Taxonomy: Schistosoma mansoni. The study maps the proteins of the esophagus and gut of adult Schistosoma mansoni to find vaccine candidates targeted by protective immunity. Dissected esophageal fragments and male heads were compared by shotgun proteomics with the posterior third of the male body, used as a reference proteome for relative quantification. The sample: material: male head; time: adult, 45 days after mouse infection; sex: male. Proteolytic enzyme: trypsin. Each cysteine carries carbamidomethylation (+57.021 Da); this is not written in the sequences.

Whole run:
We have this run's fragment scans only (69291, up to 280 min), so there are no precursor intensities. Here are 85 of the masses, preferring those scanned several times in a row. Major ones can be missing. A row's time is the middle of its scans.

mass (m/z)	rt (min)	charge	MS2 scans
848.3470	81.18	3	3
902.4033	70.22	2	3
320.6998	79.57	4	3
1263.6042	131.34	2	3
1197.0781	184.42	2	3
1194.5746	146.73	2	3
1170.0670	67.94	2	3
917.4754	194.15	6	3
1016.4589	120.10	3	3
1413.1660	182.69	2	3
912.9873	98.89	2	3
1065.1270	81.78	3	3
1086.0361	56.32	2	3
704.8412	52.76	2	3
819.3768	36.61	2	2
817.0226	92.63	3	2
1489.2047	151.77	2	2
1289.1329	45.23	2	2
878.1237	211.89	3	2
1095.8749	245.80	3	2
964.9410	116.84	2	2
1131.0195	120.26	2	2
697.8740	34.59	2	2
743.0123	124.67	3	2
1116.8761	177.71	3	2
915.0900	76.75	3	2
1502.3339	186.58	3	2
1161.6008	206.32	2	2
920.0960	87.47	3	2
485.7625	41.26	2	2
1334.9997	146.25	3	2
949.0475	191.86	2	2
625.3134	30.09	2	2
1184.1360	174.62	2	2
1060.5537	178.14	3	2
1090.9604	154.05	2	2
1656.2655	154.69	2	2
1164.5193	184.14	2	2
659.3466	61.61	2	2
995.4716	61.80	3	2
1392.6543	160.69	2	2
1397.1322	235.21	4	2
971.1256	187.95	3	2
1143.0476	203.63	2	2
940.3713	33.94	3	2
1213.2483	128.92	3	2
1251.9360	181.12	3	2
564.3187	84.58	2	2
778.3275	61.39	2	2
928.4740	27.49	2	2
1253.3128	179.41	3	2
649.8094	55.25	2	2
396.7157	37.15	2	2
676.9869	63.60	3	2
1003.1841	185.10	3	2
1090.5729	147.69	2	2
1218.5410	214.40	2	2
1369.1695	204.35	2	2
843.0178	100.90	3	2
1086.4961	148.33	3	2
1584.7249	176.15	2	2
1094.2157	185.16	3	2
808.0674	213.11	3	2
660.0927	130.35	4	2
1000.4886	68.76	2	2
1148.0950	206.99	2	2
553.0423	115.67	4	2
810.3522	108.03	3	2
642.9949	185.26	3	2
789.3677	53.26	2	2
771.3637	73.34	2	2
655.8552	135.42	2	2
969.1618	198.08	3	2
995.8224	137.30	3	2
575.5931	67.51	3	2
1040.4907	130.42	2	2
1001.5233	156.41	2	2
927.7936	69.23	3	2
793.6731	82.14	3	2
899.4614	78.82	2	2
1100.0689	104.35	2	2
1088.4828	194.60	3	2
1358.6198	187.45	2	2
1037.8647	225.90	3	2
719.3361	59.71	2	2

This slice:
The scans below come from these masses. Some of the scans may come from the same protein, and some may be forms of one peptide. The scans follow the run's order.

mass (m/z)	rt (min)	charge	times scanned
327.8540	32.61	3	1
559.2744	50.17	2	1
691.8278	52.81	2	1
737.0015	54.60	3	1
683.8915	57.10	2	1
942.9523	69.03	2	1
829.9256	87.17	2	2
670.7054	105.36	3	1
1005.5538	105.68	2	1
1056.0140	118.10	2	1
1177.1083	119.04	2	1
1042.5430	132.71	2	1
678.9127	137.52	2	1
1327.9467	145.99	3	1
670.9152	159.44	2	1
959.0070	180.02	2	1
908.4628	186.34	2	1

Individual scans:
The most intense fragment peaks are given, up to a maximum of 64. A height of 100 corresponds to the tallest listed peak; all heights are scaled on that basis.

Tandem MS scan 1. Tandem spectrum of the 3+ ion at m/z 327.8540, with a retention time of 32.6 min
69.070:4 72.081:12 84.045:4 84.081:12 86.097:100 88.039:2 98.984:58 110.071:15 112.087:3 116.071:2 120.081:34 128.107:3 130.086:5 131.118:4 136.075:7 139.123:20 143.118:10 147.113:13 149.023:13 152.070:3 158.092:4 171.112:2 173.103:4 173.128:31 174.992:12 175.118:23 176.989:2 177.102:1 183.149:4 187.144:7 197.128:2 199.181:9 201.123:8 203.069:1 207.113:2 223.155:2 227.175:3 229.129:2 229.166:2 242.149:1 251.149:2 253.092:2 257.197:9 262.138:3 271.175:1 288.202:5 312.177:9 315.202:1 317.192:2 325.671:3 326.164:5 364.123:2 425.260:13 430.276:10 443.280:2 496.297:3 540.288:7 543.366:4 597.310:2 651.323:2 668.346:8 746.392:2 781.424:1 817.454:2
Best match: SIIQDHIR
Match probability: 99%
From: Basement membrane-specific heparan sulfate proteoglycan core protein (A0A5K4F322)
Fragment ions:
m/z 175.118: y1
m/z 288.202: y2
m/z 425.260: y3
m/z 540.288: y4
m/z 668.346: y5
m/z 781.424: y6
m/z 201.123: b2
m/z 158.092: y1-NH3
m/z 271.175: y2-NH3
m/z 651.323: y5-NH3
m/z 325.671: y5-H2O++
m/z 326.164: y5-NH3++
m/z 173.128: a2
m/z 199.181: internal II-CO
m/z 223.155: internal HI-CO
m/z 227.175: internal II
m/z 242.149: internal IQ
m/z 251.149: internal HI
m/z 253.092: internal DH
m/z 84.045: immonium Q-NH3
m/z 86.097: immonium L/I
m/z 88.039: immonium D
m/z 110.071: immonium H
m/z 112.087: immonium R-NH3

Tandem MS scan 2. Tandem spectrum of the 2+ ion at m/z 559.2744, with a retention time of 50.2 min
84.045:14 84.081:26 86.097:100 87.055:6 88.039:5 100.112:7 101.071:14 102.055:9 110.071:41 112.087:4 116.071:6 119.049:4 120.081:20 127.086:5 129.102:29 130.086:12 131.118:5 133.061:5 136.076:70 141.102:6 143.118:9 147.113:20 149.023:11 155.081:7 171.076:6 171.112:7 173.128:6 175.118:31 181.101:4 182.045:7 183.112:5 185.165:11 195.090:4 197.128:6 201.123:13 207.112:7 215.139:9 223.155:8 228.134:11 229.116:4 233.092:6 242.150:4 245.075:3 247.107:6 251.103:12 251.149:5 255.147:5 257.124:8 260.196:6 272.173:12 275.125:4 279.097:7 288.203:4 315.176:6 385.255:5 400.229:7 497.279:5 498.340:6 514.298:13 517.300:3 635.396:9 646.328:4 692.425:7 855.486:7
Best match: DM[+15.9949]YGHILPR
Match probability: 99%
From: Basement membrane-specific heparan sulfate proteoglycan core protein (A0A5K4F322)
Fragment ions:
m/z 175.118: y1
m/z 272.173: y2
m/z 385.255: y3
m/z 498.340: y4
m/z 635.396: y5
m/z 692.425: y6
m/z 855.486: y7
m/z 255.147: y2-NH3
m/z 88.039: a1
m/z 195.090: internal GH
m/z 223.155: internal HI-CO
m/z 251.149: internal HI
m/z 86.097: immonium L/I
m/z 110.071: immonium H
m/z 112.087: immonium R-NH3
m/z 136.076: immonium Y

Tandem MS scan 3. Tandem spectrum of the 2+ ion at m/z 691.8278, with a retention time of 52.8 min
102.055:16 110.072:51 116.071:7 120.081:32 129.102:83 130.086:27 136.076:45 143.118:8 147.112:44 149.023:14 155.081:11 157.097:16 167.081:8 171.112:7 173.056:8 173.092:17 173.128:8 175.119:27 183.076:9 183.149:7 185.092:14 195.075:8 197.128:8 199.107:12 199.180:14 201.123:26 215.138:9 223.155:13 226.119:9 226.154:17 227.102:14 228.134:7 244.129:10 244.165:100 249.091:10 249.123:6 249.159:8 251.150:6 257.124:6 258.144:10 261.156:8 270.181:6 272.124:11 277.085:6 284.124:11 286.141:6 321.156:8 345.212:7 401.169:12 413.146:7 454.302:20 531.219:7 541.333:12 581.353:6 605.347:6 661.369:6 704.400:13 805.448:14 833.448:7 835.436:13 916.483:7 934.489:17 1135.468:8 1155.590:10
Best match: EATM[+15.9949]ETYSPLPK
Match probability: 99%
From: Basement membrane-specific heparan sulfate proteoglycan core protein (A0A5K4F322)
Fragment ions:
m/z 147.112: y1
m/z 244.165: y2
m/z 454.302: y4
m/z 541.333: y5
m/z 704.400: y6
m/z 805.448: y7
m/z 934.489: y8
m/z 129.102: y1-H2O
m/z 130.086: y1-NH3
m/z 226.154: y2-H2O
m/z 916.483: y8-H2O
m/z 183.076: b2-H2O
m/z 284.124: b3-H2O
m/z 102.055: a1
m/z 173.092: a2
m/z 136.076: immonium Y

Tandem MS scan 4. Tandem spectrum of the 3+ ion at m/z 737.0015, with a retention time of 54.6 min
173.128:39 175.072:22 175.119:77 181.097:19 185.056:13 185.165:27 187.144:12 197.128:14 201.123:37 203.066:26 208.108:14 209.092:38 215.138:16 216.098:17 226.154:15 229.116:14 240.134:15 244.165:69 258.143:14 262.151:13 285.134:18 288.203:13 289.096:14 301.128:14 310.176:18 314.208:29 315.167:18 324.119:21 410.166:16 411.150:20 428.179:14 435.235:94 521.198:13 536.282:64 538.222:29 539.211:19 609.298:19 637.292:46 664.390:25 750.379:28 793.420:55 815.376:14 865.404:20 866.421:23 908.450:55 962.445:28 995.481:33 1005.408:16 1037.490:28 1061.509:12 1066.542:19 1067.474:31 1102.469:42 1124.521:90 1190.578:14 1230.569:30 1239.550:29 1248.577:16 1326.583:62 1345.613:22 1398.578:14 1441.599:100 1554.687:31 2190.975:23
Best match: QPDSQVIDSDSEDEKTPYR
Match probability: 99%
From: Basement membrane-specific heparan sulfate proteoglycan core protein (A0A5K4F322)
Fragment ions:
m/z 175.119: y1
m/z 435.235: y3
m/z 536.282: y4
m/z 793.420: y6
m/z 908.450: y7
m/z 1037.490: y8
m/z 1124.521: y9
m/z 1239.550: y10
m/z 1326.583: y11
m/z 1441.599: y12
m/z 1554.687: y13
m/z 428.179: b4
m/z 208.108: b2-H2O
m/z 209.092: b2-NH3
m/z 324.119: b3-NH3
m/z 410.166: b4-H2O
m/z 411.150: b4-NH3
m/z 538.222: b5-H2O
m/z 539.211: b5-NH3
m/z 637.292: b6-H2O
m/z 750.379: b7-H2O
m/z 865.404: b8-H2O
m/z 175.072: internal DS-CO
m/z 185.056: internal DS-H2O
m/z 201.123: internal ID-CO
m/z 203.066: internal DS
m/z 216.098: internal SQ
m/z 229.116: internal ID
m/z 240.134: internal EK-H2O
m/z 258.143: internal EK
m/z 315.167: internal SQV

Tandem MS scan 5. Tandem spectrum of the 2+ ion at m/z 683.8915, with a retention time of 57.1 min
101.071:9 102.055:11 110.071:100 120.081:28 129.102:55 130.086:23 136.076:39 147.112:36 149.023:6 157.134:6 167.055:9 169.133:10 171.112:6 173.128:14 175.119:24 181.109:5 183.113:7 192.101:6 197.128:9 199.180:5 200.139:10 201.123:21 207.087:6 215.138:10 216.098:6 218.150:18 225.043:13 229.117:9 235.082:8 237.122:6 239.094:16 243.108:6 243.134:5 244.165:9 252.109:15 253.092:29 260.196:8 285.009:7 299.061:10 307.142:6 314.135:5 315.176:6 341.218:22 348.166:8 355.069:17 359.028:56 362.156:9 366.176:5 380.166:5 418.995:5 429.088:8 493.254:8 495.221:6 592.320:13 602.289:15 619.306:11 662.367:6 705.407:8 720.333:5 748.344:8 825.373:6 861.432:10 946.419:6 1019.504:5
Best match: HNQLVITETIAK
Match probability: 90%
From: Basement membrane-specific heparan sulfate proteoglycan core protein (A0A5K4F322)
Fragment ions:
m/z 147.112: y1
m/z 218.150: y2
m/z 662.367: y6
m/z 252.109: b2
m/z 380.166: b3
m/z 493.254: b4
m/z 592.320: b5
m/z 705.407: b6
m/z 129.102: y1-H2O
m/z 130.086: y1-NH3
m/z 200.139: y2-H2O
m/z 201.123: y2-NH3
m/z 235.082: b2-NH3
m/z 362.156: b3-H2O
m/z 1019.504: b9-NH3
m/z 341.218: internal QLV
m/z 101.071: immonium Q
m/z 102.055: immonium E
m/z 110.071: immonium H

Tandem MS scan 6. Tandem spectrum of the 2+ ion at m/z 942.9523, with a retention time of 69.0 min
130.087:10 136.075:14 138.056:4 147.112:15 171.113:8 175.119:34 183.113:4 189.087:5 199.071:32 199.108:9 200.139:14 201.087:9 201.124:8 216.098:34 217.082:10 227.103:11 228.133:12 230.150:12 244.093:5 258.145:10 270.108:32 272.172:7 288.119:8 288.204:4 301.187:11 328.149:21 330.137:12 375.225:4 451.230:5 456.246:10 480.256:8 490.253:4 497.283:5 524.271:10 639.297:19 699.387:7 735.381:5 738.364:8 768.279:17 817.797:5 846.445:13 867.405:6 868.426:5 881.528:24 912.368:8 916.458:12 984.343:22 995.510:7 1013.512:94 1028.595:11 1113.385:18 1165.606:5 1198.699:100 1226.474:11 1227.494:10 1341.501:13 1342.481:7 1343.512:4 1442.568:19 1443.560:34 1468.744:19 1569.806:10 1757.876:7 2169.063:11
Best match: DTAEPETKPPTLDDVEK
Match probability: 99%
From: Basement membrane-specific heparan sulfate proteoglycan core protein (A0A5K4F322)
Fragment ions:
m/z 147.112: y1
m/z 375.225: y3
m/z 490.253: y4
m/z 916.458: y8
m/z 1013.512: y9
m/z 1468.744: y13
m/z 217.082: b2
m/z 288.119: b3
m/z 130.087: y1-NH3
m/z 258.145: y2-H2O
m/z 995.510: y9-H2O
m/z 199.071: b2-H2O
m/z 270.108: b3-H2O
m/z 189.087: a2
m/z 328.149: internal PET
m/z 456.246: internal PETK
m/z 524.271: internal PPTLD
m/z 639.297: internal PPTLDD
Probable second peptide in the scan: NTNITDLESEGCTCDR/2 at m/z 942.89, with y1 175.119, b2 216.098, y6 768.279, y8 984.343, y9 1113.385, y10 1226.474, y11 1341.501

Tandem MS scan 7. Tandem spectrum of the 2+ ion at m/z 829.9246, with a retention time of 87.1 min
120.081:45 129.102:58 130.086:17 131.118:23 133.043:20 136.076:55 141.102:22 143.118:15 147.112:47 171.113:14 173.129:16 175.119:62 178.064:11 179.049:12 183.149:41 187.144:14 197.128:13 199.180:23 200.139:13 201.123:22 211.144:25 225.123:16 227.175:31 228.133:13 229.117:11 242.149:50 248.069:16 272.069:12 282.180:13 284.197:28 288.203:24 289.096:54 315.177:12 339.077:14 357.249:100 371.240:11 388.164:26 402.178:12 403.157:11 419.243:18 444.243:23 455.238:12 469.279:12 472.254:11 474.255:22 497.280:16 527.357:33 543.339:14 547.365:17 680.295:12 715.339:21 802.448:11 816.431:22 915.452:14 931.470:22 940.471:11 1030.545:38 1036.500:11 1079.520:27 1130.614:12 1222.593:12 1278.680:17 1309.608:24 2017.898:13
Best match: LQCQVVDSSN[+0.9840]GIPIK
Match probability: 95%
From: Basement membrane-specific heparan sulfate proteoglycan core protein (A0A5K4F322)
Fragment ions:
m/z 147.112: y1
m/z 357.249: y3
m/z 527.357: y5
m/z 931.470: y9
m/z 1030.545: y10
m/z 242.149: b2
m/z 402.178: b3
m/z 129.102: y1-H2O
m/z 130.086: y1-NH3
m/z 225.123: b2-NH3
m/z 388.164: internal CQV
m/z 133.043: immonium C(cam)

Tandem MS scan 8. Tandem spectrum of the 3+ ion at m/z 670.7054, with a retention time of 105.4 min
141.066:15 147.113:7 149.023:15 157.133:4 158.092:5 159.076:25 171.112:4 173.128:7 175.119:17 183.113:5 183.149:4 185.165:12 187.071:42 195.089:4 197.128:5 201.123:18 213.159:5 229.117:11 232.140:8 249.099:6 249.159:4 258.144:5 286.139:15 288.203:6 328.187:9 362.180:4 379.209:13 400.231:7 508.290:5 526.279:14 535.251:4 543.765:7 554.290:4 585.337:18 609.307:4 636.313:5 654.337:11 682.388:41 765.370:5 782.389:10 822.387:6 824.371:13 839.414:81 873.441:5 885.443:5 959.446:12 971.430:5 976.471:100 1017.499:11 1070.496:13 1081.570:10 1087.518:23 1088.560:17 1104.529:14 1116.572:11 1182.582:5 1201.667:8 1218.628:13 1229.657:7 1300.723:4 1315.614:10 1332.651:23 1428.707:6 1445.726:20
Best match: VYELRPDGSVIVPPGGNLK
Match probability: 90%
From: Basement membrane-specific heparan sulfate proteoglycan core protein (A0A5K4F322)
Fragment ions:
m/z 147.113: y1
m/z 585.337: y6
m/z 682.388: y7
m/z 873.441: b7
m/z 1017.499: b9
m/z 1116.572: b10
m/z 1229.657: b11

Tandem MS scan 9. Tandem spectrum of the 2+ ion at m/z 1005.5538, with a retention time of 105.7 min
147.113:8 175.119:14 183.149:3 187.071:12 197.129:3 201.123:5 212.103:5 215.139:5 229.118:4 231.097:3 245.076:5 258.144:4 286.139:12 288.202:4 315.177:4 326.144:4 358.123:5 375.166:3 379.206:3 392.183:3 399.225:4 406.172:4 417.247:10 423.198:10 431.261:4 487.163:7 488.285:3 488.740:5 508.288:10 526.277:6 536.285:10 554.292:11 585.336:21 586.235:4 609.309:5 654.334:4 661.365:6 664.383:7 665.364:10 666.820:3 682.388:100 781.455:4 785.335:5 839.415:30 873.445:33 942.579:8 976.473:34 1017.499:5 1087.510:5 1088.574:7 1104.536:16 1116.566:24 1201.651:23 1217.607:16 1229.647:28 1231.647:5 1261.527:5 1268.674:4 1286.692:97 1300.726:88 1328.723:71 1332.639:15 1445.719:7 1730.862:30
The same neutral mass as scan 8, at another charge and at about the same time. The peaks in common include scan 8's b7, b9, b10, b11, y1, y6 and y7.
Best match: VYELRPDGSVIVPPGGNLK
Match probability: 99%
From: Basement membrane-specific heparan sulfate proteoglycan core protein (A0A5K4F322)
Fragment ions:
m/z 147.113: y1
m/z 431.261: y4
m/z 488.285: y5
m/z 585.336: y6
m/z 682.388: y7
m/z 781.455: y8
m/z 392.183: b3
m/z 661.365: b5
m/z 873.445: b7
m/z 1017.499: b9
m/z 1116.566: b10
m/z 1229.647: b11
m/z 1328.723: b12
m/z 665.364: y7-NH3
m/z 1088.574: a10
m/z 1201.651: a11
m/z 1300.726: a12
m/z 212.103: internal PGG
m/z 326.144: internal PGGN
m/z 423.198: internal PPGGN
m/z 536.285: internal PPGGNL

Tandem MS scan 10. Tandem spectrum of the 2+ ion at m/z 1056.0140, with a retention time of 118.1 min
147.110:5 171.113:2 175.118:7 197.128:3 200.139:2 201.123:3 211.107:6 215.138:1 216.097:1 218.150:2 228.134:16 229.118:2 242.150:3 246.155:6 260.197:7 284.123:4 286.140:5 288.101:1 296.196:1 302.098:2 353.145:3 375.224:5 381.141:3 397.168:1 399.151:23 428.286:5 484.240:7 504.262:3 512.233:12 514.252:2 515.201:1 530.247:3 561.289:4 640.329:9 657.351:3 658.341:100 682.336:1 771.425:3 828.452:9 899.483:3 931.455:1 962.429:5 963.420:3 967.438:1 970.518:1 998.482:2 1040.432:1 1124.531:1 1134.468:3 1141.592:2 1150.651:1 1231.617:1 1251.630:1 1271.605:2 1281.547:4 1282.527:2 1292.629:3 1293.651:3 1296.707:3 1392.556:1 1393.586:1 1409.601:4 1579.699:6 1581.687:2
Best match: VQIDGLDNDGNAAGIPGEDLK
Match probability: 99%
From: Basement membrane-specific heparan sulfate proteoglycan core protein (A0A5K4F322)
Fragment ions:
m/z 147.110: y1
m/z 260.197: y2
m/z 375.224: y3
m/z 504.262: y4
m/z 561.289: y5
m/z 658.341: y6
m/z 771.425: y7
m/z 828.452: y8
m/z 899.483: y9
m/z 970.518: y10
m/z 1141.592: y12
m/z 228.134: b2
m/z 640.329: y6-H2O
m/z 211.107: b2-NH3
m/z 200.139: a2
m/z 171.113: internal GL
m/z 201.123: internal ID-CO
m/z 229.118: internal ID
m/z 242.150: internal QI
m/z 284.123: internal PGE
m/z 286.140: internal IDG
m/z 302.098: internal GED
m/z 399.151: internal PGED
m/z 512.233: internal PGEDL

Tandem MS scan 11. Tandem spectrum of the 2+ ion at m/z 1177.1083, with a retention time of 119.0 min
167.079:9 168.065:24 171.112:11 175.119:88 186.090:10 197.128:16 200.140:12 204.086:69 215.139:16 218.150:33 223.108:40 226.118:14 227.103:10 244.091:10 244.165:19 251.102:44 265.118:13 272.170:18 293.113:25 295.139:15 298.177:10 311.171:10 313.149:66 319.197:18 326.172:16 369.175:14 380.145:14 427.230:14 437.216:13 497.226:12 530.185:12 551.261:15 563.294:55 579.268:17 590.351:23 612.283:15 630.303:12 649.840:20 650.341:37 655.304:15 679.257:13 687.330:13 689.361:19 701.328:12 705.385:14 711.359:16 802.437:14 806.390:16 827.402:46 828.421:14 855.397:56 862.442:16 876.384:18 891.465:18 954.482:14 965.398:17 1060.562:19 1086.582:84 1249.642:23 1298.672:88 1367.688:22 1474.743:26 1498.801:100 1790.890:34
Best match: YEPSQLHPEVIGLNADGTLTAK
Match probability: 90%
From: Basement membrane-specific heparan sulfate proteoglycan core protein (A0A5K4F322)
Fragment ions:
m/z 218.150: y2
m/z 319.197: y3
m/z 590.351: y6
m/z 1060.562: y11
m/z 1498.801: y15
m/z 293.113: b2
m/z 855.397: b7
m/z 200.140: y2-H2O
m/z 265.118: a2
m/z 827.402: a7
m/z 244.091: internal ADG
m/z 295.139: internal PSQ-H2O
m/z 313.149: internal PSQ
m/z 326.172: internal PEV
m/z 563.294: internal PSQLH

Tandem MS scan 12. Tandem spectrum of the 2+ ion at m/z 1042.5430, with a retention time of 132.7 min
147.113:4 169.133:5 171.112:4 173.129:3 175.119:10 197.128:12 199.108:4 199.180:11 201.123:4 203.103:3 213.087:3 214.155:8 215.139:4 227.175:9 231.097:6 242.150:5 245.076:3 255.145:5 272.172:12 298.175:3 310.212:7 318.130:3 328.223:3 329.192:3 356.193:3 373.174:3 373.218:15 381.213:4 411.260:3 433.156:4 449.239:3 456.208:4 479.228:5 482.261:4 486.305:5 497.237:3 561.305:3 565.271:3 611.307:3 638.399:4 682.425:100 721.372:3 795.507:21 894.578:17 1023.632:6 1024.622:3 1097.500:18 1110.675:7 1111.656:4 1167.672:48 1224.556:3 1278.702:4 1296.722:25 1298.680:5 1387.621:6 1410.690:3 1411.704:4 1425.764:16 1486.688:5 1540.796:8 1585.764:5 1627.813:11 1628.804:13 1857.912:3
Best match: LLTESDEEGSEVIPVITPR
Match probability: 99%
From: Basement membrane-specific heparan sulfate proteoglycan core protein (A0A5K4F322)
Fragment ions:
m/z 175.119: y1
m/z 272.172: y2
m/z 373.218: y3
m/z 486.305: y4
m/z 682.425: y6
m/z 795.507: y7
m/z 894.578: y8
m/z 1023.632: y9
m/z 1167.672: y11
m/z 1296.722: y12
m/z 1425.764: y13
m/z 1540.796: y14
m/z 1627.813: y15
m/z 1857.912: y17
m/z 227.175: b2
m/z 328.223: b3
m/z 255.145: y2-NH3
m/z 356.193: y3-NH3
m/z 1278.702: y12-H2O
m/z 310.212: b3-H2O
m/z 199.180: a2
m/z 169.133: internal PV-CO
m/z 171.112: internal TP-CO
m/z 197.128: internal PV
m/z 199.108: internal TP
m/z 203.103: internal TE-CO
m/z 213.087: internal TE-H2O
m/z 215.139: internal LT
m/z 231.097: internal TE
m/z 245.076: internal DE
m/z 318.130: internal TES
m/z 373.174: internal GSEV
m/z 411.260: internal PVIT
m/z 433.156: internal TESD
m/z 1628.804: y15 iso1

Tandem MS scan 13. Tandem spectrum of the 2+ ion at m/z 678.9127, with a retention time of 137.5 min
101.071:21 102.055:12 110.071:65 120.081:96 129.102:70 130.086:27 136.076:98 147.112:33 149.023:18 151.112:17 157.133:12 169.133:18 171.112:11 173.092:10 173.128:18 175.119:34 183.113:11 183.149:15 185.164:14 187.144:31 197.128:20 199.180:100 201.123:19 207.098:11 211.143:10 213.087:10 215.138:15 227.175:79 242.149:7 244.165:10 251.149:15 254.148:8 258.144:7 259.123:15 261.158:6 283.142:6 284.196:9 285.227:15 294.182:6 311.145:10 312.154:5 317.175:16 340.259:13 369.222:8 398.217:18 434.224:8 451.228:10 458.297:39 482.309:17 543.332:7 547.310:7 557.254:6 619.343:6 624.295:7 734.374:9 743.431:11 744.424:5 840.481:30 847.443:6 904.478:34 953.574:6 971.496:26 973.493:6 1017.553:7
Best match: LILIGLM[+15.9949]EPTIK
Match probability: 99%
From: Basement membrane-specific heparan sulfate proteoglycan core protein (A0A5K4F322)
Fragment ions:
m/z 147.112: y1
m/z 458.297: y4
m/z 734.374: y6
m/z 904.478: y8
m/z 1017.553: y9
m/z 227.175: b2
m/z 340.259: b3
m/z 129.102: y1-H2O
m/z 130.086: y1-NH3
m/z 840.481: y8-CH4SO
m/z 199.180: a2
m/z 284.196: internal LIG
m/z 102.055: immonium E

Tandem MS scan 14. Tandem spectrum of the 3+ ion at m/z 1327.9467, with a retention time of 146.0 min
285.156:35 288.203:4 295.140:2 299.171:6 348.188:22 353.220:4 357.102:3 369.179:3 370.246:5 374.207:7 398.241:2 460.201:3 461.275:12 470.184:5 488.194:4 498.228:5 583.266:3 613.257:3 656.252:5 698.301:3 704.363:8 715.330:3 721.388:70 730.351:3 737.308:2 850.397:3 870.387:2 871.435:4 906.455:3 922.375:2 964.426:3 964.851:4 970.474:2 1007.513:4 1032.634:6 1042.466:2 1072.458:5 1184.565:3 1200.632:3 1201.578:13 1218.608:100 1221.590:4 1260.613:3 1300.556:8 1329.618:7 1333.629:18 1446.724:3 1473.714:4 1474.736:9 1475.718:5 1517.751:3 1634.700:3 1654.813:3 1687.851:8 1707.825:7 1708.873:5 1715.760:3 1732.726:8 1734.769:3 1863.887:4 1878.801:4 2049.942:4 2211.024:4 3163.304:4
Best match: VQGISDDGLFTTTEGSDTELTCHAIDPNTGQPYISNK
Match probability: 90%
From: Basement membrane-specific heparan sulfate proteoglycan core protein (A0A5K4F322)
Fragment ions:
m/z 348.188: y3
m/z 461.275: y4
m/z 721.388: y6
m/z 906.455: y8
m/z 1007.513: y9
m/z 1218.608: y11
m/z 1333.629: y12
m/z 1446.724: y13
m/z 1517.751: y14
m/z 1654.813: y15
m/z 285.156: b3
m/z 398.241: b4
m/z 715.330: b7
m/z 704.363: y6-NH3
m/z 1201.578: y11-NH3
m/z 583.266: b6-NH3
m/z 698.301: b7-NH3
m/z 2049.942: b20-NH3
m/z 370.246: a4
m/z 299.171: internal QGI
m/z 374.207: internal PYI
m/z 470.184: internal TCHA
m/z 498.228: internal PNTGQ

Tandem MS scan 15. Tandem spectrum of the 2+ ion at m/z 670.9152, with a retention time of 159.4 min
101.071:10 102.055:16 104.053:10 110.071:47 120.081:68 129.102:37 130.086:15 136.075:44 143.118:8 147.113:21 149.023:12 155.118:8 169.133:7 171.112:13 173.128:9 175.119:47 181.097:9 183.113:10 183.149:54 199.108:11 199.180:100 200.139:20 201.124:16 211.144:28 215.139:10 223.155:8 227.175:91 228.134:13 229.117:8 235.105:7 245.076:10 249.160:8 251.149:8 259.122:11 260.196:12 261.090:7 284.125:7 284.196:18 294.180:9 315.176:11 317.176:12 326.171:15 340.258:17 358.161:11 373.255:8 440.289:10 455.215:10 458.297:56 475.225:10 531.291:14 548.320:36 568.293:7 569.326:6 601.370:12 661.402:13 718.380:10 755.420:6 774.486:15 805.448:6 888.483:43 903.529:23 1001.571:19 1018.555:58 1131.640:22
Against scan 13, this peptide measures about 15.99 Da lighter. The peaks in common include scan 13's b2, b3, y1 and y4. Shifted by that mass: scan 13's y6 to 718.380, y8 to 888.483, y9 to 1001.571.
Best match: LILIGLMEPTIK
Match probability: 99%
From: Basement membrane-specific heparan sulfate proteoglycan core protein (A0A5K4F322)
Fragment ions:
m/z 147.113: y1
m/z 260.196: y2
m/z 458.297: y4
m/z 718.380: y6
m/z 888.483: y8
m/z 1001.571: y9
m/z 227.175: b2
m/z 340.258: b3
m/z 129.102: y1-H2O
m/z 130.086: y1-NH3
m/z 440.289: y4-H2O
m/z 569.326: y5-H2O
m/z 199.180: a2
m/z 284.196: internal LIG
m/z 102.055: immonium E
m/z 104.053: immonium M

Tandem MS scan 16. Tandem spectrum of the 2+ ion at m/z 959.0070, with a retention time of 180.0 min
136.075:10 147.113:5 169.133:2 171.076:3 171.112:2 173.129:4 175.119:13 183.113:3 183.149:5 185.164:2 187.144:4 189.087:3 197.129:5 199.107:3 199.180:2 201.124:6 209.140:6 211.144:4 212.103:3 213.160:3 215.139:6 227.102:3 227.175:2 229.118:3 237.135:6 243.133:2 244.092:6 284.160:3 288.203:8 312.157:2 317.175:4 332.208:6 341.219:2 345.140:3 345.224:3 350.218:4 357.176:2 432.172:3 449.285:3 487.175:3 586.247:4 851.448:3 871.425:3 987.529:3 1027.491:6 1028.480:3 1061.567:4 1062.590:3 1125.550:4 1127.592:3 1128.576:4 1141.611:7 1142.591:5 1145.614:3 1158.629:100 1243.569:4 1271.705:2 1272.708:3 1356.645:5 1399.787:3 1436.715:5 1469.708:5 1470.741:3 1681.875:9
Best match: LTSTDQIPPLFTWELR
Match probability: 99%
From: Basement membrane-specific heparan sulfate proteoglycan core protein (A0A5K4F322)
Fragment ions:
m/z 175.119: y1
m/z 288.203: y2
m/z 851.448: y6
m/z 1061.567: y8
m/z 1158.629: y9
m/z 1271.705: y10
m/z 1399.787: y11
m/z 215.139: b2
m/z 1141.611: y9-NH3
m/z 197.129: b2-H2O
m/z 284.160: b3-H2O
m/z 187.144: a2
m/z 171.076: internal TS-H2O
m/z 183.149: internal IP-CO
m/z 189.087: internal TS
m/z 211.144: internal IP
m/z 243.133: internal EL
m/z 244.092: internal DQ
m/z 345.140: internal TDQ
m/z 357.176: internal DQI
m/z 432.172: internal STDQ
m/z 1272.708: y10 iso1

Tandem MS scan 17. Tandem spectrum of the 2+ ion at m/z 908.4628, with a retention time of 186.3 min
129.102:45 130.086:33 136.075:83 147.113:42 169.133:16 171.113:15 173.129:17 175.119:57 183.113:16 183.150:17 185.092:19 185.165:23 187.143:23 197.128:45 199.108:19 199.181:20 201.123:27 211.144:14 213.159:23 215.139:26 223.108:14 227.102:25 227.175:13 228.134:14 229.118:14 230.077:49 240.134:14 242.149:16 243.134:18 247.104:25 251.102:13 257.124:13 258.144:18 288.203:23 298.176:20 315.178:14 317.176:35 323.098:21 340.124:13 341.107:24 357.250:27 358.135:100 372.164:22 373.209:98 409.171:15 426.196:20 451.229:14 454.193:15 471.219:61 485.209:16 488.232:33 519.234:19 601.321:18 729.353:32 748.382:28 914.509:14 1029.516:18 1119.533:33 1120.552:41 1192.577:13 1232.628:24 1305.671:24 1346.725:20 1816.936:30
Best match: DNQILIGWQFIDPEK
Match probability: 99%
From: Basement membrane-specific heparan sulfate proteoglycan core protein (A0A5K4F322)
Fragment ions:
m/z 147.113: y1
m/z 373.209: y3
m/z 488.232: y4
m/z 601.321: y5
m/z 748.382: y6
m/z 1119.533: y9
m/z 1232.628: y10
m/z 230.077: b2
m/z 358.135: b3
m/z 471.219: b4
m/z 129.102: y1-H2O
m/z 130.086: y1-NH3
m/z 258.144: y2-H2O
m/z 340.124: b3-H2O
m/z 341.107: b3-NH3
m/z 454.193: b4-NH3
m/z 372.164: internal GWQ
m/z 519.234: internal GWQF

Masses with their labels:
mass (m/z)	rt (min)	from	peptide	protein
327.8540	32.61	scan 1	SIIQDHIR	Basement membrane-specific heparan sulfate proteoglycan core protein (A0A5K4F322)
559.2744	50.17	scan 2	DM[+15.9949]YGHILPR	Basement membrane-specific heparan sulfate proteoglycan core protein (A0A5K4F322)
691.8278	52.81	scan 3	EATM[+15.9949]ETYSPLPK	Basement membrane-specific heparan sulfate proteoglycan core protein (A0A5K4F322)
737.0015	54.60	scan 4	QPDSQVIDSDSEDEKTPYR	Basement membrane-specific heparan sulfate proteoglycan core protein (A0A5K4F322)
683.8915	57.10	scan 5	HNQLVITETIAK	Basement membrane-specific heparan sulfate proteoglycan core protein (A0A5K4F322)
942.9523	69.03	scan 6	DTAEPETKPPTLDDVEK	Basement membrane-specific heparan sulfate proteoglycan core protein (A0A5K4F322)
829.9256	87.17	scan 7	LQCQVVDSSN[+0.9840]GIPIK	Basement membrane-specific heparan sulfate proteoglycan core protein (A0A5K4F322)
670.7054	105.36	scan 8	VYELRPDGSVIVPPGGNLK	Basement membrane-specific heparan sulfate proteoglycan core protein (A0A5K4F322)
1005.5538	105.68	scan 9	VYELRPDGSVIVPPGGNLK	Basement membrane-specific heparan sulfate proteoglycan core protein (A0A5K4F322)
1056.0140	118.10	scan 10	VQIDGLDNDGNAAGIPGEDLK	Basement membrane-specific heparan sulfate proteoglycan core protein (A0A5K4F322)
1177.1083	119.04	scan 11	YEPSQLHPEVIGLNADGTLTAK	Basement membrane-specific heparan sulfate proteoglycan core protein (A0A5K4F322)
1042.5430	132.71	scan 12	LLTESDEEGSEVIPVITPR	Basement membrane-specific heparan sulfate proteoglycan core protein (A0A5K4F322)
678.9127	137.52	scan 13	LILIGLM[+15.9949]EPTIK	Basement membrane-specific heparan sulfate proteoglycan core protein (A0A5K4F322)
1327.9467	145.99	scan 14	VQGISDDGLFTTTEGSDTELTCHAIDPNTGQPYISNK	Basement membrane-specific heparan sulfate proteoglycan core protein (A0A5K4F322)
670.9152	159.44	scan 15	LILIGLMEPTIK	Basement membrane-specific heparan sulfate proteoglycan core protein (A0A5K4F322)
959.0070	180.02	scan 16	LTSTDQIPPLFTWELR	Basement membrane-specific heparan sulfate proteoglycan core protein (A0A5K4F322)
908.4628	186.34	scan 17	DNQILIGWQFIDPEK	Basement membrane-specific heparan sulfate proteoglycan core protein (A0A5K4F322)

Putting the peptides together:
- Scans 1, 2, 3, 4, 5, 6, 7, 8, 9, 10, 11, 12, 13, 14, 15, 16 and 17: 15 peptides of Basement membrane-specific heparan sulfate proteoglycan core protein (A0A5K4F322). These scans cover residues 3961-3969, 3984-3995, 4700-4718, 4822-4838, 5055-5066, 5409-5430, 5437-5451, 5540-5558, 5574-5592, 5606-5621, 5699-5710, 5757-5771, 5843-5879, 6148-6168 and 6225-6232 of its 6807 residues.